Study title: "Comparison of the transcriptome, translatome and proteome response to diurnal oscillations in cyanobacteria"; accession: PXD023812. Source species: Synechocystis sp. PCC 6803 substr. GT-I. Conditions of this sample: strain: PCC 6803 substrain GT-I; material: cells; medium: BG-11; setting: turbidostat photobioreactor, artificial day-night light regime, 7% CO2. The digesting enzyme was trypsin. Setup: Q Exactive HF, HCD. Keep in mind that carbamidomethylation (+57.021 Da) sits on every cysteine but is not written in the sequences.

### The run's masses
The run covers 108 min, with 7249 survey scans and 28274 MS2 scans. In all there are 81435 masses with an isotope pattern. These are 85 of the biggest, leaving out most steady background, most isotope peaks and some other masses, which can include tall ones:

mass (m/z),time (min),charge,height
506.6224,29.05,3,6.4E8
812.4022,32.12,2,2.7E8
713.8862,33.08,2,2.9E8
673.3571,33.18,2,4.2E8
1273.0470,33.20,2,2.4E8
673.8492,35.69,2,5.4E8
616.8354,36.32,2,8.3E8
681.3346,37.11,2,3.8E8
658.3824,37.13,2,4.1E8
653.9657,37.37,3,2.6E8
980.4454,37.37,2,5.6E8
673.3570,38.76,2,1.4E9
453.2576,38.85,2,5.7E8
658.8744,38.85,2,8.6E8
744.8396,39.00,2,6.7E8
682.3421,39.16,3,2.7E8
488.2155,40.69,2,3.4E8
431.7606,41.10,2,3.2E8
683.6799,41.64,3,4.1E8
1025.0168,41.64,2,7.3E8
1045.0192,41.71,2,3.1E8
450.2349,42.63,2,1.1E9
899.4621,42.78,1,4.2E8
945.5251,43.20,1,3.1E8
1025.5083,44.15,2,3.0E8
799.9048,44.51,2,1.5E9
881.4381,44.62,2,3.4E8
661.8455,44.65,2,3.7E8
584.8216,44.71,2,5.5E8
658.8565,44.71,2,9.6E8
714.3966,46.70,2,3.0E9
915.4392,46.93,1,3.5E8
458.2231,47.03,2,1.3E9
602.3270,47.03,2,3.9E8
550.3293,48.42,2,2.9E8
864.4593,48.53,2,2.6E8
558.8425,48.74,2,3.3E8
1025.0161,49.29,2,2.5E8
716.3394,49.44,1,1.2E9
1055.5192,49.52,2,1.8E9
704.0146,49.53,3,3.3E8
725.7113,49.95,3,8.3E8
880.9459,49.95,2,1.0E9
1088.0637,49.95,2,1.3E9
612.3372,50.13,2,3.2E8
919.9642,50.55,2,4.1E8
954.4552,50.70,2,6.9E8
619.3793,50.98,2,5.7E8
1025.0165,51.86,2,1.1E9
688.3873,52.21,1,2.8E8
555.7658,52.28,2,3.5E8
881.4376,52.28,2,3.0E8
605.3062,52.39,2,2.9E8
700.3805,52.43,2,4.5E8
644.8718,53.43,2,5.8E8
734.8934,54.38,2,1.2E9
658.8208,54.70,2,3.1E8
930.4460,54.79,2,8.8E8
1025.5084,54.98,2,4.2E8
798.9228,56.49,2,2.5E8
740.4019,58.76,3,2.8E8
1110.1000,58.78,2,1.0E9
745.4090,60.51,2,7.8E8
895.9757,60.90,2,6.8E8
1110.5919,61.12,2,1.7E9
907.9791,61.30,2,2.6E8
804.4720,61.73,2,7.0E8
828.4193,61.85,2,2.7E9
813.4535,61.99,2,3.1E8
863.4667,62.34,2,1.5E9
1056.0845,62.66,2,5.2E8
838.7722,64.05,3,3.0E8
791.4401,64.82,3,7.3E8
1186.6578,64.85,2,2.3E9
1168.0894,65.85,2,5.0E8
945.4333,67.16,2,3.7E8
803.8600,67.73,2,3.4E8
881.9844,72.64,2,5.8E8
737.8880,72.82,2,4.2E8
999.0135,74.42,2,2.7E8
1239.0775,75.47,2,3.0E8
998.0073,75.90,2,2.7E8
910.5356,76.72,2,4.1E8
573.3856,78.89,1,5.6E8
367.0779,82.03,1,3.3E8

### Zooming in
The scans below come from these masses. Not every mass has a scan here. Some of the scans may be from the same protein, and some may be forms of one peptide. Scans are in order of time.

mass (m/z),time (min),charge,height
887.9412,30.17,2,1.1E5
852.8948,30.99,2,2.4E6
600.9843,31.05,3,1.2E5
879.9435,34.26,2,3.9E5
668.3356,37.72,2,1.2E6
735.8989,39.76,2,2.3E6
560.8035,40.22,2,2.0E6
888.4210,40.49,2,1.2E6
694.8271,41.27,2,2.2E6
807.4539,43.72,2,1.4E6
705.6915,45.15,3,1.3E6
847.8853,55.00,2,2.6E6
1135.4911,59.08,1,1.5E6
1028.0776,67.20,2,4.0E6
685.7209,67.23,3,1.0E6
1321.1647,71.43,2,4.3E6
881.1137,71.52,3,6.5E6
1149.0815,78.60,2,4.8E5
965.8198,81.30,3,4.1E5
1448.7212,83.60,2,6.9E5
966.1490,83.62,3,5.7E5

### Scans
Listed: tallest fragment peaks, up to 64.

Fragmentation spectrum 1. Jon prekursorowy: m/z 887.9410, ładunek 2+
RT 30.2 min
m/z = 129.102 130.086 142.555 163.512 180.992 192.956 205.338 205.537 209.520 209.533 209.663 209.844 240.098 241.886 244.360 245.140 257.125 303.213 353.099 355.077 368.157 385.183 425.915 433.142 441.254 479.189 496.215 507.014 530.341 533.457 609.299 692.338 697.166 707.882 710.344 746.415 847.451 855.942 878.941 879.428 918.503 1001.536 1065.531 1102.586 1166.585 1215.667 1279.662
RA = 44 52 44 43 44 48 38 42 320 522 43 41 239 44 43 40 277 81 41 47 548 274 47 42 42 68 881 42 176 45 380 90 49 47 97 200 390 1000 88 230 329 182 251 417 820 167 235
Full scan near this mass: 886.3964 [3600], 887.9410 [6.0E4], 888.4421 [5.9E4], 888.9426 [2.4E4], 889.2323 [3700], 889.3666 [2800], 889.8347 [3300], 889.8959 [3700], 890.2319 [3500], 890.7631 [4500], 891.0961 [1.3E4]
Assignments: y1-H2O = 129.102; y1-NH3 = 130.086; b2 = 240.098; internal QQ = 257.125; y2 = 303.213; b3 = 368.157; internal QQQ = 385.183; b4-NH3 = 479.189; b4 = 496.215; y4 = 530.341; b5 = 609.299; b6-H2O = 692.338; b6 = 710.344; y6 = 746.415; y7 = 847.451; precursor-CH4SO 2+ = 855.942; precursor-H2O 2+ = 878.941; precursor-NH3 2+ = 879.428; y8 = 918.503; y9-CH4SO = 1001.536; y9 = 1065.531; y10-CH4SO = 1102.586; y10 = 1166.585; y11-CH4SO = 1215.667; y11 = 1279.662
Shortlist:
1. (-17.03)-QQQQITM(+15.99)ATSENLRK [0.99]

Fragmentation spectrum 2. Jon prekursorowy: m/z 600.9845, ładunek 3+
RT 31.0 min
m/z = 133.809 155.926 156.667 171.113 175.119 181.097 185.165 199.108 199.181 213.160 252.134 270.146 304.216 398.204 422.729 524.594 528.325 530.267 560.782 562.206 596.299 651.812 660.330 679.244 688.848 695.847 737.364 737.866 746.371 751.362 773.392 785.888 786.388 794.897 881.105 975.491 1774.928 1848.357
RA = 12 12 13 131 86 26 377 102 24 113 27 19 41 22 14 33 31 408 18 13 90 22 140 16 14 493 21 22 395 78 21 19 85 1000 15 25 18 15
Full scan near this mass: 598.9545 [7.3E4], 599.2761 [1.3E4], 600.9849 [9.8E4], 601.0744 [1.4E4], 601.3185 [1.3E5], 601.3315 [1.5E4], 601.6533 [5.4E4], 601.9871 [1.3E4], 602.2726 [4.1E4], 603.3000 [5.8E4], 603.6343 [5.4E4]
Assignments: internal PT-CO = 171.113; y1 = 175.119; internal PT-H2O = 181.097; a2 = 185.165; internal PT = 199.108; b2 = 213.160; internal PTA-H2O = 252.134; internal PTA = 270.146; internal PTAQ = 398.204; y14 3+ = 530.267; y9 2+ = 560.782; y10 2+ = 596.299; y11-NH3 2+ = 651.812; y11 2+ = 660.330; y12 2+ = 695.847; y13-H2O 2+ = 737.364; y13-H2O 2+ isotope = 737.866; y13 2+ = 746.371; y14-H2O 2+ = 785.888; y14-NH3 2+ = 786.388; y14 2+ = 794.897
Shortlist:
1. VIPTAQATNLTMNRDR [0.90]

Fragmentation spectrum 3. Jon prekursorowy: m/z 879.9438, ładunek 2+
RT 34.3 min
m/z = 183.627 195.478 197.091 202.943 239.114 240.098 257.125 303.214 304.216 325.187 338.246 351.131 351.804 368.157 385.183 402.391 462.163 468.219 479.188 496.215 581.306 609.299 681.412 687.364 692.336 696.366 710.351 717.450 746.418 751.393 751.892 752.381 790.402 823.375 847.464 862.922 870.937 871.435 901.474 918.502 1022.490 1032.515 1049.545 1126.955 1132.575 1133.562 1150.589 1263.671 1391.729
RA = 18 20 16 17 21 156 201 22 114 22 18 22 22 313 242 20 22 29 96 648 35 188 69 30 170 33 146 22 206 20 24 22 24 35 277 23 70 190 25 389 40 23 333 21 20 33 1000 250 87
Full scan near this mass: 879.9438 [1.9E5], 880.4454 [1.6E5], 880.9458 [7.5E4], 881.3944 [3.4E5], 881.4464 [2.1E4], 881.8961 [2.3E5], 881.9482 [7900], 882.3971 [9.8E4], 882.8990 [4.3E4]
Against scan 1, this peptide measures about 15.99 Da lighter. Shared peaks include that scan's b3, b4, b5, b6, y2, y6, y7 and y8. Shifted by that mass: that scan's y9 to 1049.545, y10 to 1150.589, y11 to 1263.671.
Assignments: b2 = 240.098; internal QQ = 257.125; y2 = 303.214; b3-NH3 = 351.131; b3 = 368.157; internal QQQ = 385.183; a4 = 468.219; b4-NH3 = 479.188; b4 = 496.215; a5 = 581.306; b5 = 609.299; y12-H2O 2+ = 687.364; b6-H2O = 692.336; y12 2+ = 696.366; b6 = 710.351; y6 = 746.418; y13-H2O 2+ = 751.393; y13-NH3 2+ = 751.892; b7-H2O = 823.375; y7 = 847.464; precursor-H2O 2+ = 870.937; precursor-NH3 2+ = 871.435; y8-NH3 = 901.474; y8 = 918.502; y9-NH3 = 1032.515; y9 = 1049.545; y10-H2O = 1132.575; y10-NH3 = 1133.562; y10 = 1150.589; y11 = 1263.671; y12 = 1391.729
Shortlist:
1. (-17.03)-QQQQITMATSENLRK [0.99]

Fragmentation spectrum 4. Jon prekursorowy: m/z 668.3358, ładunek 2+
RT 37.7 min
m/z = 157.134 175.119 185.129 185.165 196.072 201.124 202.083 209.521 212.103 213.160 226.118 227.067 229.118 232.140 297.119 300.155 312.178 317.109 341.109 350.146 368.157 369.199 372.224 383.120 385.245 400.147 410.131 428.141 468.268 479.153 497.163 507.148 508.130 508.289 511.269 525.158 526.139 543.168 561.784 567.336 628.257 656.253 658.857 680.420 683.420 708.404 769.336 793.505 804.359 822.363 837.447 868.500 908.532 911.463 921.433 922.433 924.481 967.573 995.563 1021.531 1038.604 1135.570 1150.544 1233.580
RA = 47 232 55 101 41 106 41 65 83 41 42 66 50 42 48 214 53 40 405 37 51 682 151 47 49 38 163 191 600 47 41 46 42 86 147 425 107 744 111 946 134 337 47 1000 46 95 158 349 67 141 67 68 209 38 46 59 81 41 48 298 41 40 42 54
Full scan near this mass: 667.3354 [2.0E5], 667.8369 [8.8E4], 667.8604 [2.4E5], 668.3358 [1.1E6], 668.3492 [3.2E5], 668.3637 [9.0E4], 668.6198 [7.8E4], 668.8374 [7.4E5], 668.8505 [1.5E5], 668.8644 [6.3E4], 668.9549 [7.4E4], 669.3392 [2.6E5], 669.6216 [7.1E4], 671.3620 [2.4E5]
Assignments: y1 = 175.119; internal IV-CO = 185.165; internal DI-CO = 201.124; internal NS = 202.083; internal IV = 213.160; b2 = 227.067; internal DI = 229.118; y2 = 312.178; internal DNS = 317.109; b3 = 341.109; y3 = 369.199; a4 = 400.147; b4-H2O = 410.131; b4 = 428.141; y4 = 468.268; b5-H2O = 525.158; b5-NH3 = 526.139; b5 = 543.168; y5 = 567.336; a6 = 628.257; b6 = 656.253; y6 = 680.420; b7 = 769.336; y7 = 793.505; y8 = 908.532; y9 = 995.563
Shortlist:
1. (-17.03)-QDNSDIIVVGHR [0.99]

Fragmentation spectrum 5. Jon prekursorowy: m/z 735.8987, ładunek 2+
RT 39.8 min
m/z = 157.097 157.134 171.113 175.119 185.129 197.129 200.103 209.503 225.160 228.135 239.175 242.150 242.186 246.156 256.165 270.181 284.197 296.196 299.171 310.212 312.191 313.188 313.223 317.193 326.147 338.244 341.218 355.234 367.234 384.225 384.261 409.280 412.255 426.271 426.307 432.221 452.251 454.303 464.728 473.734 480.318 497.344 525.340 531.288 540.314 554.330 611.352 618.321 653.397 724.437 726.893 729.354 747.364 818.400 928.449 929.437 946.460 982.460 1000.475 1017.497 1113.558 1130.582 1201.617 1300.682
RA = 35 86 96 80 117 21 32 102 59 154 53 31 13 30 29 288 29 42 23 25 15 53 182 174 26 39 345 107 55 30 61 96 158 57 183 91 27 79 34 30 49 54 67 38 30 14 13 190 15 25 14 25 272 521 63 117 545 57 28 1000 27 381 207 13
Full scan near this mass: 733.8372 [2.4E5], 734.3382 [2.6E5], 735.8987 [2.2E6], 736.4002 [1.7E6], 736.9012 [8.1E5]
Assignments: internal GV = 157.097; internal AL-CO = 157.134; b2 = 171.113; y1 = 175.119; internal AL = 185.129; internal AQ = 200.103; internal GVA = 228.135; a3 = 242.186; y2 = 246.156; internal ALA = 256.165; b3 = 270.181; internal VAL = 284.197; internal LAQ = 313.188; a4 = 313.223; y3 = 317.193; b4 = 341.218; internal VALA = 355.234; internal ALAQ = 384.225; a5 = 426.307; y4 = 432.221; b5 = 454.303; y9-H2O 2+ = 464.728; y9 2+ = 473.734; a6 = 497.344; b6 = 525.340; y5 = 531.288; y6 = 618.321; b7 = 653.397; b8 = 724.437; precursor-H2O 2+ = 726.893; y7-H2O = 729.354; y7 = 747.364; y8 = 818.400; y9-H2O = 928.449; y9-NH3 = 929.437; y9 = 946.460; y10-NH3 = 1000.475; y10 = 1017.497; y11-NH3 = 1113.558; y11 = 1130.582; y12 = 1201.617; y13 = 1300.682
Shortlist:
1. LGVALAQAESVDAAR [0.99]

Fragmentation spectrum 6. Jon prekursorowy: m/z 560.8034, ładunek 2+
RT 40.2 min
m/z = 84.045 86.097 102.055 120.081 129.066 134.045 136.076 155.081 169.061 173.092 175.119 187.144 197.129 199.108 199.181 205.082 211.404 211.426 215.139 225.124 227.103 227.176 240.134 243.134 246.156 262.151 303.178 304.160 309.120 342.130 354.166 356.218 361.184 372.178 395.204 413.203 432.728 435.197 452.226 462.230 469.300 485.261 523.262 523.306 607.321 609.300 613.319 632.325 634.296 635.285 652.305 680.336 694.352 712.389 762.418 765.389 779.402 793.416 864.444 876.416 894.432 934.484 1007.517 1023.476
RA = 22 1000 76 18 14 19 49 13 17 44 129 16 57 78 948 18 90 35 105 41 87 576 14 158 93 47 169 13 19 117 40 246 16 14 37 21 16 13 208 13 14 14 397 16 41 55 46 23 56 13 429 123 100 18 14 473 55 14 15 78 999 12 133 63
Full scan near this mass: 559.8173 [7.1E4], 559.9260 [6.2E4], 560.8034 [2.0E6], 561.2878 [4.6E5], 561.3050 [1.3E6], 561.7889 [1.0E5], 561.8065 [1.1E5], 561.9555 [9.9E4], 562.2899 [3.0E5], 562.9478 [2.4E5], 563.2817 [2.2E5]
Assignments: immonium E-H2O = 84.045; immonium L/I = 86.097; immonium E = 102.055; internal AG = 129.066; immonium Y = 136.076; y1 = 175.119; a2 = 199.181; internal LE-CO = 215.139; internal LE-H2O = 225.124; b2 = 227.176; internal LE = 243.134; internal ELE-H2O = 354.166; b3 = 356.218; internal ELE = 372.178; y3 = 395.204; y4-NH3 = 435.197; y4 = 452.226; b4 = 469.300; internal LELE = 485.261; y5 = 523.262; y6-H2O = 634.296; y6 = 652.305; y7 = 765.389; y8-H2O = 876.416; y8 = 894.432; y9 = 1007.517
Shortlist:
1. LLELEAGGYR [0.99]

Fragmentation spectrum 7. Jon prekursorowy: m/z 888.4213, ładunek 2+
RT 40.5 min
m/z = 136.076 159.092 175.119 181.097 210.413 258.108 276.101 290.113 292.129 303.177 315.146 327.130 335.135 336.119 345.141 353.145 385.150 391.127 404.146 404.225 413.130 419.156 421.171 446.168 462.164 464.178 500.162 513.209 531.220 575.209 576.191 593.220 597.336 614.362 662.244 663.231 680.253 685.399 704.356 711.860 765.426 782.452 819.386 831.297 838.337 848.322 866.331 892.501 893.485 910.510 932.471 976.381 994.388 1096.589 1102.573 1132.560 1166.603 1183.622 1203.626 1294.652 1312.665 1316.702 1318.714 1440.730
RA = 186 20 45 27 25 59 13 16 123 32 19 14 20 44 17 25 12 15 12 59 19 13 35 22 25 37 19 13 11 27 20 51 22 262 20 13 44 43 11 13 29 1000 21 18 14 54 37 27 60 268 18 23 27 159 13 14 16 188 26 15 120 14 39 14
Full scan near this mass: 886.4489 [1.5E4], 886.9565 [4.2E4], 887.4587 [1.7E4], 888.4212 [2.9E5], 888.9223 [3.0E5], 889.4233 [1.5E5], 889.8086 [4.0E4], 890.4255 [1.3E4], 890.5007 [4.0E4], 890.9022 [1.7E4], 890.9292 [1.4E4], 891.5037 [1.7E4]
Assignments: immonium Y = 136.076; immonium W = 159.092; y1 = 175.119; internal QE = 258.108; internal YQ = 292.129; y2 = 303.177; internal WQ = 315.146; internal QES-H2O = 327.130; b3 = 336.119; internal QES = 345.141; y3 = 404.225; internal YQE = 421.171; b4-H2O = 446.168; b4 = 464.178; internal QESW = 531.220; b5-H2O = 575.209; b5-NH3 = 576.191; b5 = 593.220; y5-NH3 = 597.336; y5 = 614.362; b6-H2O = 662.244; b6-NH3 = 663.231; b6 = 680.253; y6 = 685.399; y12-H2O 2+ = 711.860; y7-NH3 = 765.426; y7 = 782.452; a7 = 838.337; b7-H2O = 848.322; b7 = 866.331; y8-H2O = 892.501; y8-NH3 = 893.485; y8 = 910.510; b8-H2O = 976.381; b8 = 994.388; y9 = 1096.589; y10-NH3 = 1166.603; y10 = 1183.622; y11-H2O = 1294.652; y11 = 1312.665; y12 = 1440.730
Shortlist:
1. GDYQESWQPAPLTQR [0.99]

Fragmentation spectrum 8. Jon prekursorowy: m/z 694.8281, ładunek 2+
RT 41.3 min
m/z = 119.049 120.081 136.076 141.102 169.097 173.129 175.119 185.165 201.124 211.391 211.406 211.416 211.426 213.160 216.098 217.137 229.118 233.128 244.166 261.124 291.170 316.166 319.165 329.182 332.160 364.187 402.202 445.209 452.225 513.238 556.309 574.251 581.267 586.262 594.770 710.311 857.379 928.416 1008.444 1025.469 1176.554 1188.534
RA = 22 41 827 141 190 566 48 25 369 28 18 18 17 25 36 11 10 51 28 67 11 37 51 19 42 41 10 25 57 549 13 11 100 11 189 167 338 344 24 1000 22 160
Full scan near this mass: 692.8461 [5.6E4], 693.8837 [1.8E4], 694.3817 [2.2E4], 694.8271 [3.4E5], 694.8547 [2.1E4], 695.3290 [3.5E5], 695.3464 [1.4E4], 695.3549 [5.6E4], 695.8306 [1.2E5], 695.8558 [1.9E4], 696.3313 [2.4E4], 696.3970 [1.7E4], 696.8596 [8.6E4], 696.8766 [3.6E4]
Assignments: immonium F = 120.081; immonium Y = 136.076; internal PA-CO = 141.102; internal PA = 169.097; a2 = 173.129; y1 = 175.119; b2 = 201.124; internal YP-CO = 233.128; internal YP = 261.124; internal PAF = 316.166; internal YPA = 332.160; b3 = 364.187; internal PAFE = 445.209; y3 = 452.225; y8 2+ = 513.238; internal PAFEE = 574.251; y4 = 581.267; y9-NH3 2+ = 586.262; y9 2+ = 594.770; y5 = 710.311; y6 = 857.379; y7 = 928.416; y8-NH3 = 1008.444; y8 = 1025.469; y9 = 1188.534
Shortlist:
1. SIYPAFEENYR [0.99]

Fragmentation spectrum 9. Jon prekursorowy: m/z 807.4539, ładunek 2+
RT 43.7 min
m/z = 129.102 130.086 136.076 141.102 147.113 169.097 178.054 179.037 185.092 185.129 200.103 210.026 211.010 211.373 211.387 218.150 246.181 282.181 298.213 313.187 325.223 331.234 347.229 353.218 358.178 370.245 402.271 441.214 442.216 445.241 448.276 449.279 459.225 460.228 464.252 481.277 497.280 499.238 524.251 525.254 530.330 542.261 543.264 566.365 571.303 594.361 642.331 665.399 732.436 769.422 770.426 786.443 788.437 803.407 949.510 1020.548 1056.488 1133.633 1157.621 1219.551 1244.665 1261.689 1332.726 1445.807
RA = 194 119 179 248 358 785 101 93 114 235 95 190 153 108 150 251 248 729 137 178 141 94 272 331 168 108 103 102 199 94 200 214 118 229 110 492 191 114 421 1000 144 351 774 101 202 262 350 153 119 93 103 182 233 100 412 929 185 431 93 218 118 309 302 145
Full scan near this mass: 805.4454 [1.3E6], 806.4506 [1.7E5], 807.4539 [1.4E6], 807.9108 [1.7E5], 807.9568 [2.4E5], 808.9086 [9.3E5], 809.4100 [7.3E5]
Assignments: y1-H2O = 129.102; y1-NH3 = 130.086; immonium Y = 136.076; a2 = 141.102; y1 = 147.113; b2 = 169.097; internal AL = 185.129; internal AQ = 200.103; y2 = 218.150; b3 = 282.181; internal LAQ = 313.187; a4 = 325.223; y3 = 331.234; b4 = 353.218; y4 = 402.271; b5-NH3 = 464.252; b5 = 481.277; y6 = 530.330; a6 = 566.365; b6 = 594.361; b7 = 665.399; y8-NH3 = 769.422; y8 = 786.443; y9 = 949.510; y10 = 1020.548; y11 = 1133.633; y12-NH3 = 1244.665; y12 = 1261.689; y13 = 1332.726; y14 = 1445.807
Shortlist:
1. PALAQIAYQQGAAIAK [0.99]

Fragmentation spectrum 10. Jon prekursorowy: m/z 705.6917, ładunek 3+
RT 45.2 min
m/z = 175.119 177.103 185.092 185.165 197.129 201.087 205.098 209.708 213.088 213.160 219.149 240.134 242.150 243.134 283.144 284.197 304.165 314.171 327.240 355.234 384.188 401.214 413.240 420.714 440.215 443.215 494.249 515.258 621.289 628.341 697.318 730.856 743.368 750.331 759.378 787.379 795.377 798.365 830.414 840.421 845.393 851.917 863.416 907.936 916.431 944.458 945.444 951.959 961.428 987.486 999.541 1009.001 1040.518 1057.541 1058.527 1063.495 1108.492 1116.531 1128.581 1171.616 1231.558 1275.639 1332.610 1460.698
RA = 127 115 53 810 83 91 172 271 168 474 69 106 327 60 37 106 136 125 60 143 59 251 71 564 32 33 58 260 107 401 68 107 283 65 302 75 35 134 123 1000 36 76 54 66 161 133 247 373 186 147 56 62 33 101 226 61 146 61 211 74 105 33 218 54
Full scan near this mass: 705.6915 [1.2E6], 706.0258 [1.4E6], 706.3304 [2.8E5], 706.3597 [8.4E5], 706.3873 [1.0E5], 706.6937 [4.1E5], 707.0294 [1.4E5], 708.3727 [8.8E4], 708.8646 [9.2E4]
Assignments: y1 = 175.119; internal PD-CO = 185.092; a2 = 185.165; internal AE = 201.087; internal PD = 213.088; b2 = 213.160; internal EL = 243.134; b3 = 284.197; y2 = 304.165; internal LAE = 314.171; y3-NH3 = 384.188; y3 = 401.214; b4 = 413.240; y7 2+ = 420.714; internal PDIN = 440.215; internal AELE = 443.215; y8 2+ = 494.249; y4 = 515.258; y5 = 628.341; y12 2+ = 730.856; y6 = 743.368; y13 2+ = 795.377; y7 = 840.421; y14 2+ = 851.917; y15 2+ = 916.431; y16 2+ = 951.959; y8 = 987.486; b9 = 999.541; y9 = 1116.531; b10 = 1128.581; y10 = 1231.558; b11 = 1275.639; y11 = 1332.610; y12 = 1460.698
Shortlist:
1. VLAELEKTDEFPDINPER [0.99]
Looks chimeric with: AAVILNAPWGANSK/2 at m/z 706.39, with b3 = 242.150; b4 = 355.234; y7 = 759.378; y8 = 830.414; y9 = 944.458; y10 = 1057.541

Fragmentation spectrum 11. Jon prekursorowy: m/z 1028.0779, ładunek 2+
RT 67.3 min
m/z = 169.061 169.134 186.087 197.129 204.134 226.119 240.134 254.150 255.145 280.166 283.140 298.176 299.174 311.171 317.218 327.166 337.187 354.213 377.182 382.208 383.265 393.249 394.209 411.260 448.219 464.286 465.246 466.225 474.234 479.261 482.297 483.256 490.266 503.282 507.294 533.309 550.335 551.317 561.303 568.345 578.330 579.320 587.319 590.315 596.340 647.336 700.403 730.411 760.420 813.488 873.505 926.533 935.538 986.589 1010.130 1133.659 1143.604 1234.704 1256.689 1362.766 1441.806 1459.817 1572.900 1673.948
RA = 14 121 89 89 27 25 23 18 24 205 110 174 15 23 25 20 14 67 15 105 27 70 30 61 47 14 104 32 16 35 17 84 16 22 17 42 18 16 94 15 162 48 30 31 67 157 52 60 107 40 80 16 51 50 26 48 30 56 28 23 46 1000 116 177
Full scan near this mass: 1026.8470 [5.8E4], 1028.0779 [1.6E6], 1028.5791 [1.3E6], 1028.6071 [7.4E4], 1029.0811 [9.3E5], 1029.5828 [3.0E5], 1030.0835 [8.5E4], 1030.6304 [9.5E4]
Assignments: b2-NH3 = 169.061; internal PV-CO = 169.134; b2 = 186.087; internal PV = 197.129; y2 = 204.134; internal PQ = 226.119; a3 = 255.145; internal PVT-H2O = 280.166; b3 = 283.140; internal PVT = 298.176; internal NPV = 311.171; y3 = 317.218; internal PQT = 327.166; a4 = 354.213; internal QTF = 377.182; b4 = 382.208; internal PVTL = 411.260; b5-H2O = 465.246; b5-NH3 = 466.225; internal PQTF = 474.234; b5 = 483.256; internal QTFL = 490.266; y5 = 503.282; a6 = 568.345; b6-H2O = 578.330; b6-NH3 = 579.320; internal PQTFL = 587.319; y6 = 590.315; b6 = 596.340; y7 = 647.336; internal PQTFLL = 700.403; y14 2+ = 730.411; y8 = 760.420; y9 = 873.505; y18-H2O 2+ = 926.533; y18 2+ = 935.538; y10 = 986.589; y11 = 1133.659; y12 = 1234.704; y13 = 1362.766; y14-H2O = 1441.806; y14 = 1459.817; y15 = 1572.900; y16 = 1673.948
Shortlist:
1. ANPVTLPQTFLLLGSGELGK [0.99]

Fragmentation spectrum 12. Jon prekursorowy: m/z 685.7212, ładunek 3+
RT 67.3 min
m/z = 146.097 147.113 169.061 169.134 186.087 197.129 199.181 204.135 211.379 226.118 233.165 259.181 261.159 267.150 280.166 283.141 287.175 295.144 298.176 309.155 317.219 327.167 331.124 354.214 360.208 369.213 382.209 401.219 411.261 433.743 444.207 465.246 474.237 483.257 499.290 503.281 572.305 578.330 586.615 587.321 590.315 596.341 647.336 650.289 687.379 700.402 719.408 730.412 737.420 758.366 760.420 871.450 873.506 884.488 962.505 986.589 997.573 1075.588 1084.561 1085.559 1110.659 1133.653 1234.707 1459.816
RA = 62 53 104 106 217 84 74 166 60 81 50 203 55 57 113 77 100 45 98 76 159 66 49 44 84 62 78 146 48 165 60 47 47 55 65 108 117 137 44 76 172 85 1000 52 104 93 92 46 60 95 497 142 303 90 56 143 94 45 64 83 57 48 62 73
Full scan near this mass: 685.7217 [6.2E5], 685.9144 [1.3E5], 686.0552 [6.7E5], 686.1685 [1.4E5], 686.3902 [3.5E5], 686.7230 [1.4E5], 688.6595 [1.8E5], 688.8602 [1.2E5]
The same neutral mass as scan 11, at another charge and at about the same time. Recurring here: that scan's y7, y8, y9, y10, y11, y12, y14 and y14 2+.
Assignments: y1 = 147.113; b2-NH3 = 169.061; internal PV-CO = 169.134; b2 = 186.087; internal PV = 197.129; y2 = 204.135; internal PQ = 226.118; internal FL-CO = 233.165; internal FL = 261.159; internal PVT-H2O = 280.166; b3 = 283.141; internal PVT = 298.176; internal PQT-H2O = 309.155; y3 = 317.219; internal PQT = 327.167; internal GSGE = 331.124; a4 = 354.214; b4 = 382.209; internal PVTL = 411.261; b5-H2O = 465.246; internal PQTF = 474.237; b5 = 483.257; y5 = 503.281; y6-H2O = 572.305; b6-H2O = 578.330; internal PQTFL = 587.321; y6 = 590.315; b6 = 596.341; y7 = 647.336; internal PQTFLL = 700.402; y14 2+ = 730.412; y8 = 760.420; y9 = 873.506; y10 = 986.589; y11 = 1133.653; y12 = 1234.707; y14 = 1459.816
Shortlist:
1. ANPVTLPQTFLLLGSGELGK [0.99]

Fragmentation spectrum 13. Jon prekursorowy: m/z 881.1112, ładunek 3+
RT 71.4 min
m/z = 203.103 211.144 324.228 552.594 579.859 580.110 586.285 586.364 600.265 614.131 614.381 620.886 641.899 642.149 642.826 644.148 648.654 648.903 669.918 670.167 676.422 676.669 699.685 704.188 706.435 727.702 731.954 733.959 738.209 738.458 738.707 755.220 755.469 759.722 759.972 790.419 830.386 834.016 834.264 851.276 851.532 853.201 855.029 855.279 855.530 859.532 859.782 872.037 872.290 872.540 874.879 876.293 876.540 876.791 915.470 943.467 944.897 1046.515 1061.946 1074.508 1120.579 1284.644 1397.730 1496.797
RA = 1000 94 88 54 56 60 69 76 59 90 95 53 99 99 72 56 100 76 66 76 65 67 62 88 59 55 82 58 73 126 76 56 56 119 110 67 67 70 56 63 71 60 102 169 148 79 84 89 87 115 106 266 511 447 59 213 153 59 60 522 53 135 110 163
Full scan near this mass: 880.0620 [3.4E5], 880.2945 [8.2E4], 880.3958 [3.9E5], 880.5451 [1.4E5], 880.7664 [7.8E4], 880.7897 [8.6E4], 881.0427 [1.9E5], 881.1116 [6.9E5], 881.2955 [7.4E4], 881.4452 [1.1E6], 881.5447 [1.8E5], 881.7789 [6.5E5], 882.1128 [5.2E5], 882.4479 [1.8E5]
Assignments: y2 = 203.103; internal PLL = 324.228; b10 2+ = 586.285; b11 2+ = 642.826; b14-H2O 2+ = 790.419; b7 = 830.386; a8 = 915.470; b8 = 943.467; a9 = 1046.515; b9 = 1074.508; b11 = 1284.644; b12 = 1397.730; b13 = 1496.797
Shortlist:
1. MGRLEENIMPLLVTLEGENVAEPS [0.90]

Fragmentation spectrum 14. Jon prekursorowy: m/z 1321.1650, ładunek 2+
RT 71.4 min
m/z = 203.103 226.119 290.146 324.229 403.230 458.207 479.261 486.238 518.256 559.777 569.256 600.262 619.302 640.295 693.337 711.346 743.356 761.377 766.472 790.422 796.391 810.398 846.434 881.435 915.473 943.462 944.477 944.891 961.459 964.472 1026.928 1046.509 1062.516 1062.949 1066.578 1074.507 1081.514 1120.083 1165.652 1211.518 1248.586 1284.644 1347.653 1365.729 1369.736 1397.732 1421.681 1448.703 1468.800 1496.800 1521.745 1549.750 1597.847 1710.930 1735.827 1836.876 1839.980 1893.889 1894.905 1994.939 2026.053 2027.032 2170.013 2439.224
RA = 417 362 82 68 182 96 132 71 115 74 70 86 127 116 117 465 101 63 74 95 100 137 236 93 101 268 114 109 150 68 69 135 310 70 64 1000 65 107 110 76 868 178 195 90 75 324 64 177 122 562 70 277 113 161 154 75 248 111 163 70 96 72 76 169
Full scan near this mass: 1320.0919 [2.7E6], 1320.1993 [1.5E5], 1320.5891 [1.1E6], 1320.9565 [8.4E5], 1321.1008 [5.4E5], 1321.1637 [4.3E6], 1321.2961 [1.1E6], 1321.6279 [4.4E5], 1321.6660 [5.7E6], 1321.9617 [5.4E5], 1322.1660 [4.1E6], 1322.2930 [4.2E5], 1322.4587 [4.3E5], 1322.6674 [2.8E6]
The same neutral mass as scan 13, at another charge and at about the same time. Recurring here: that scan's b8, b9, b11, b12, b13 and y2.
Assignments: y2 = 203.103; internal PLL = 324.229; b14-H2O 2+ = 790.422; a8 = 915.473; b8 = 943.462; a9 = 1046.509; b9 = 1074.507; b20 2+ = 1120.083; b11 = 1284.644; a12 = 1369.736; b12 = 1397.732; a13 = 1468.800; b13 = 1496.800; b14 = 1597.847; b15 = 1710.930; b16 = 1839.980; b18 = 2026.053; b22 = 2439.224
Shortlist:
1. MGRLEENIMPLLVTLEGENVAEPS [0.90]
Looks chimeric with: MTPQPGVPAEEAAAAVAAESSTGTWTTVWTDNLTDLDR/3 at m/z 1320.63, with y2 = 290.146; y3 = 403.230; b4 = 458.207; y4 = 518.256; y5 = 619.302; b7 = 711.346; y7 = 846.434; y8 = 961.459; y10 = 1248.586; y11 = 1347.653; b15 = 1421.681; y12 = 1448.703; y13 = 1549.750; y14 = 1735.827; y15 = 1836.876; y16 = 1893.889; y17 = 1994.939

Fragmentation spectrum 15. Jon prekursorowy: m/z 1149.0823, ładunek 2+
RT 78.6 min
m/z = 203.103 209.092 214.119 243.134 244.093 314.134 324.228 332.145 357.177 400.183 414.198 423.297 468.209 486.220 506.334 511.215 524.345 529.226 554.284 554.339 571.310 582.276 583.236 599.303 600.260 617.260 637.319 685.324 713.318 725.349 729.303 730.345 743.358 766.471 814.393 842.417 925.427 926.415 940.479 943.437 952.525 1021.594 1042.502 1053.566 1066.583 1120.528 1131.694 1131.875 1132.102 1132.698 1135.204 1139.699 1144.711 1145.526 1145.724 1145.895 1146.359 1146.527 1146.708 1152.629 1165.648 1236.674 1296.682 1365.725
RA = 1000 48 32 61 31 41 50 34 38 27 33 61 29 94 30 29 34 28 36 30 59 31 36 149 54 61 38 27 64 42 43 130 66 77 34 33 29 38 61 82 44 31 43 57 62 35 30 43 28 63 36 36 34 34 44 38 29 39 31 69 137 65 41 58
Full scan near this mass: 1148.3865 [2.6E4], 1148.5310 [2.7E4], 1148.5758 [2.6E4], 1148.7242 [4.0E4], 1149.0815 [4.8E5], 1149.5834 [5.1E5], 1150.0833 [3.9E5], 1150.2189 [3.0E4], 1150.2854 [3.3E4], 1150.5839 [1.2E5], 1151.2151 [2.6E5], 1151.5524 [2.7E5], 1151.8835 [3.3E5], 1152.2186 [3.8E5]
Compared with scan 13, this peptide measures about 344.16 Da lighter. Shared peaks include that scan's y2. Moved by the same mass: that scan's b7 to 486.220 (b4 here), b8 to 599.303 (b5 here), b9 to 730.345 (b6 here), b11 to 940.479 (b8 here), b12 to 1053.566 (b9 here).
Assignments: y2 = 203.103; internal NV = 214.119; b2 = 243.134; internal EN = 244.093; y3-H2O = 314.134; internal PLL = 324.228; y3 = 332.145; internal ENI = 357.177; internal GENV = 400.183; internal ENVA = 414.198; internal PLLV = 423.297; b4-H2O = 468.209; b4 = 486.220; internal PLLVT = 524.345; a5 = 571.310; b5-NH3 = 582.276; b5 = 599.303; b6-NH3 = 713.318; b6 = 730.345; b8 = 940.479; b9 = 1053.566; y11 = 1145.526; b10 = 1152.629
Shortlist:
1. LEENIMPLLVTLEGENVAEPS [0.90]

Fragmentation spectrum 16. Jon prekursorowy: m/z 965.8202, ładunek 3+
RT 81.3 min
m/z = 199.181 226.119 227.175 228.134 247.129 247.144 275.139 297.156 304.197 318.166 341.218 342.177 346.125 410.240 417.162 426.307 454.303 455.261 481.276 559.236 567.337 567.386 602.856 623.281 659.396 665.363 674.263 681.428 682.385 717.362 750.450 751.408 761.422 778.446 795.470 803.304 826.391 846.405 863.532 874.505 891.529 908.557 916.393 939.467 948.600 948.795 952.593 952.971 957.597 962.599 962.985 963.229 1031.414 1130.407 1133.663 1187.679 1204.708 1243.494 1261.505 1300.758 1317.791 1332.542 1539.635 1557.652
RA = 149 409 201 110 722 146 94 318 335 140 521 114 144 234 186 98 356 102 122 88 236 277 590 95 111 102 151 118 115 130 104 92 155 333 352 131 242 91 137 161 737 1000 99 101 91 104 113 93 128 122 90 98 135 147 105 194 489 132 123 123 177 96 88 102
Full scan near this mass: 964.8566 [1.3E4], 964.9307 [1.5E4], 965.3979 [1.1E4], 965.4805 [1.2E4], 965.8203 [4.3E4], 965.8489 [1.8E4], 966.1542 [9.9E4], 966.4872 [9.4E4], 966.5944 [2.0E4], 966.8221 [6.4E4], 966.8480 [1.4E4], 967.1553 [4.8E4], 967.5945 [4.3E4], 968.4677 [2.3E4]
Assignments: a2 = 199.181; internal PQ = 226.119; b2 = 227.175; internal LN = 228.134; y2 = 247.129; internal PQA = 297.156; y3 = 318.166; b3 = 341.218; internal LNN = 342.177; internal TED = 346.125; internal LPQA = 410.240; internal ATED = 417.162; a4 = 426.307; b4 = 454.303; internal NLLN = 455.261; internal PQAIA = 481.276; b5 = 567.386; b6 = 681.428; b7-NH3 = 778.446; b7 = 795.470; b8-NH3 = 891.529; b8 = 908.557; y10-H2O = 1031.414; b10 = 1133.663; b11-NH3 = 1187.679; b11 = 1204.708; b12-NH3 = 1300.758; b12 = 1317.791
Shortlist:
1. ILNLLNNLPQAIATEDLEDDDSGLALD [0.90]

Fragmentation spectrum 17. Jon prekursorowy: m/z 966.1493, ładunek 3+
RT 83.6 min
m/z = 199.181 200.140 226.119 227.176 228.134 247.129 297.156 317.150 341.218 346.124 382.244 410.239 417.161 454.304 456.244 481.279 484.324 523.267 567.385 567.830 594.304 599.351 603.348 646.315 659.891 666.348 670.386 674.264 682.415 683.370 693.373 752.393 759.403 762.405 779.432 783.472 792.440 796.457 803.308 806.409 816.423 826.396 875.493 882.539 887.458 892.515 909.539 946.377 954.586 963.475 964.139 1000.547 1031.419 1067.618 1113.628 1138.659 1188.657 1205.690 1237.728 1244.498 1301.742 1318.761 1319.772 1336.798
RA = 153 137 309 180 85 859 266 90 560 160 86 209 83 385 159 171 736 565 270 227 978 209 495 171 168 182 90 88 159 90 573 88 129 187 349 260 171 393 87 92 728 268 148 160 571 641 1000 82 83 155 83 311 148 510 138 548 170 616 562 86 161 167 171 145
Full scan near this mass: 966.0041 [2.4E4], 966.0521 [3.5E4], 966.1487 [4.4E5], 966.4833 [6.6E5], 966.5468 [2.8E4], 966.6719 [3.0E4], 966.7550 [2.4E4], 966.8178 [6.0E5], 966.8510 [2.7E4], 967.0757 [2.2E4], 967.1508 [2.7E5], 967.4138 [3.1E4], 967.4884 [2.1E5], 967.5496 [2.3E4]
Compared with scan 16, this peptide measures about 0.99 Da heavier. The peaks in common include scan 16's b2, b3, b4, b5 and y2. Shifted by that mass: scan 16's b6 to 682.415, b7 to 796.457, b8 to 909.539, b11 to 1205.690.
Assignments: a2 = 199.181; b2 = 227.176; y2 = 247.129; internal PQA = 297.156; b3 = 341.218; internal TED = 346.124; internal LPQA = 410.239; internal ATED = 417.161; b4 = 454.304; internal NLLN(+0.98) = 456.244; internal PQAIA = 481.279; b5 = 567.385; b6 = 682.415; b7-NH3 = 779.432; b7 = 796.457; b8-NH3 = 892.515; b8 = 909.539; y10-H2O = 1031.419; b11-NH3 = 1188.657; b11 = 1205.690; b12-NH3 = 1301.742
Shortlist:
1. ILNLLN(+0.98)NLPQAIATEDLEDDDSGLALD [0.85]

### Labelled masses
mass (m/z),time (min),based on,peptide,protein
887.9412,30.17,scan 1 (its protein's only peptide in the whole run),(-17.03)-QQQQITM(+15.99)ATSENLRK,Slr0238 protein (P72692) (rests on one peptide)
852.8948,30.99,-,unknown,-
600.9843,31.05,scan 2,VIPTAQATNLTMNRDR,purT
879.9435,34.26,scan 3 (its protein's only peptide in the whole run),(-17.03)-QQQQITMATSENLRK,Slr0238 protein (P72692) (rests on one peptide)
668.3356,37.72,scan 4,(-17.03)-QDNSDIIVVGHR,slr1101
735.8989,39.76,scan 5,LGVALAQAESVDAAR,purT
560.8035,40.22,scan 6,LLELEAGGYR,purT
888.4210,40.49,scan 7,GDYQESWQPAPLTQR,purT
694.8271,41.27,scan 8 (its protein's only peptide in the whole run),SIYPAFEENYR,Slr0440 protein (Q55130) (rests on one peptide)
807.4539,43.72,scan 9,PALAQIAYQQGAAIAK,ndh
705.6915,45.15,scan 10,VLAELEKTDEFPDINPER,nhaS1
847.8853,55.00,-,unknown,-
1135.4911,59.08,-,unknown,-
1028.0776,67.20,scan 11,ANPVTLPQTFLLLGSGELGK,purT
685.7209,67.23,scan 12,ANPVTLPQTFLLLGSGELGK,purT
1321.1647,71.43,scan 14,MGRLEENIMPLLVTLEGENVAEPS,nhaS1
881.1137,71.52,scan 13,MGRLEENIMPLLVTLEGENVAEPS,nhaS1
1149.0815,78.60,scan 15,LEENIMPLLVTLEGENVAEPS,nhaS1
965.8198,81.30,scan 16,ILNLLNNLPQAIATEDLEDDDSGLALD,rbfA
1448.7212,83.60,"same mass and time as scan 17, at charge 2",ILNLLN(+0.98)NLPQAIATEDLEDDDSGLALD,rbfA
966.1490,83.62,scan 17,ILNLLN(+0.98)NLPQAIATEDLEDDDSGLALD,rbfA

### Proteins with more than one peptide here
- Scans 2, 5, 6, 7, 11 and 12: 5 peptides of Formate-dependent phosphoribosylglycinamide formyltransferase (purT, Q55336). These scans cover residues 2-21, 87-112, 225-239 and 362-376 of its 391 residues.
- Scans 10, 13, 14 and 15: 3 peptides of Low-affinity Na(+)/H(+) antiporter NhaS1 (nhaS1, P73863). These scans cover residues 432-449 and 504-527 of its 527 residues.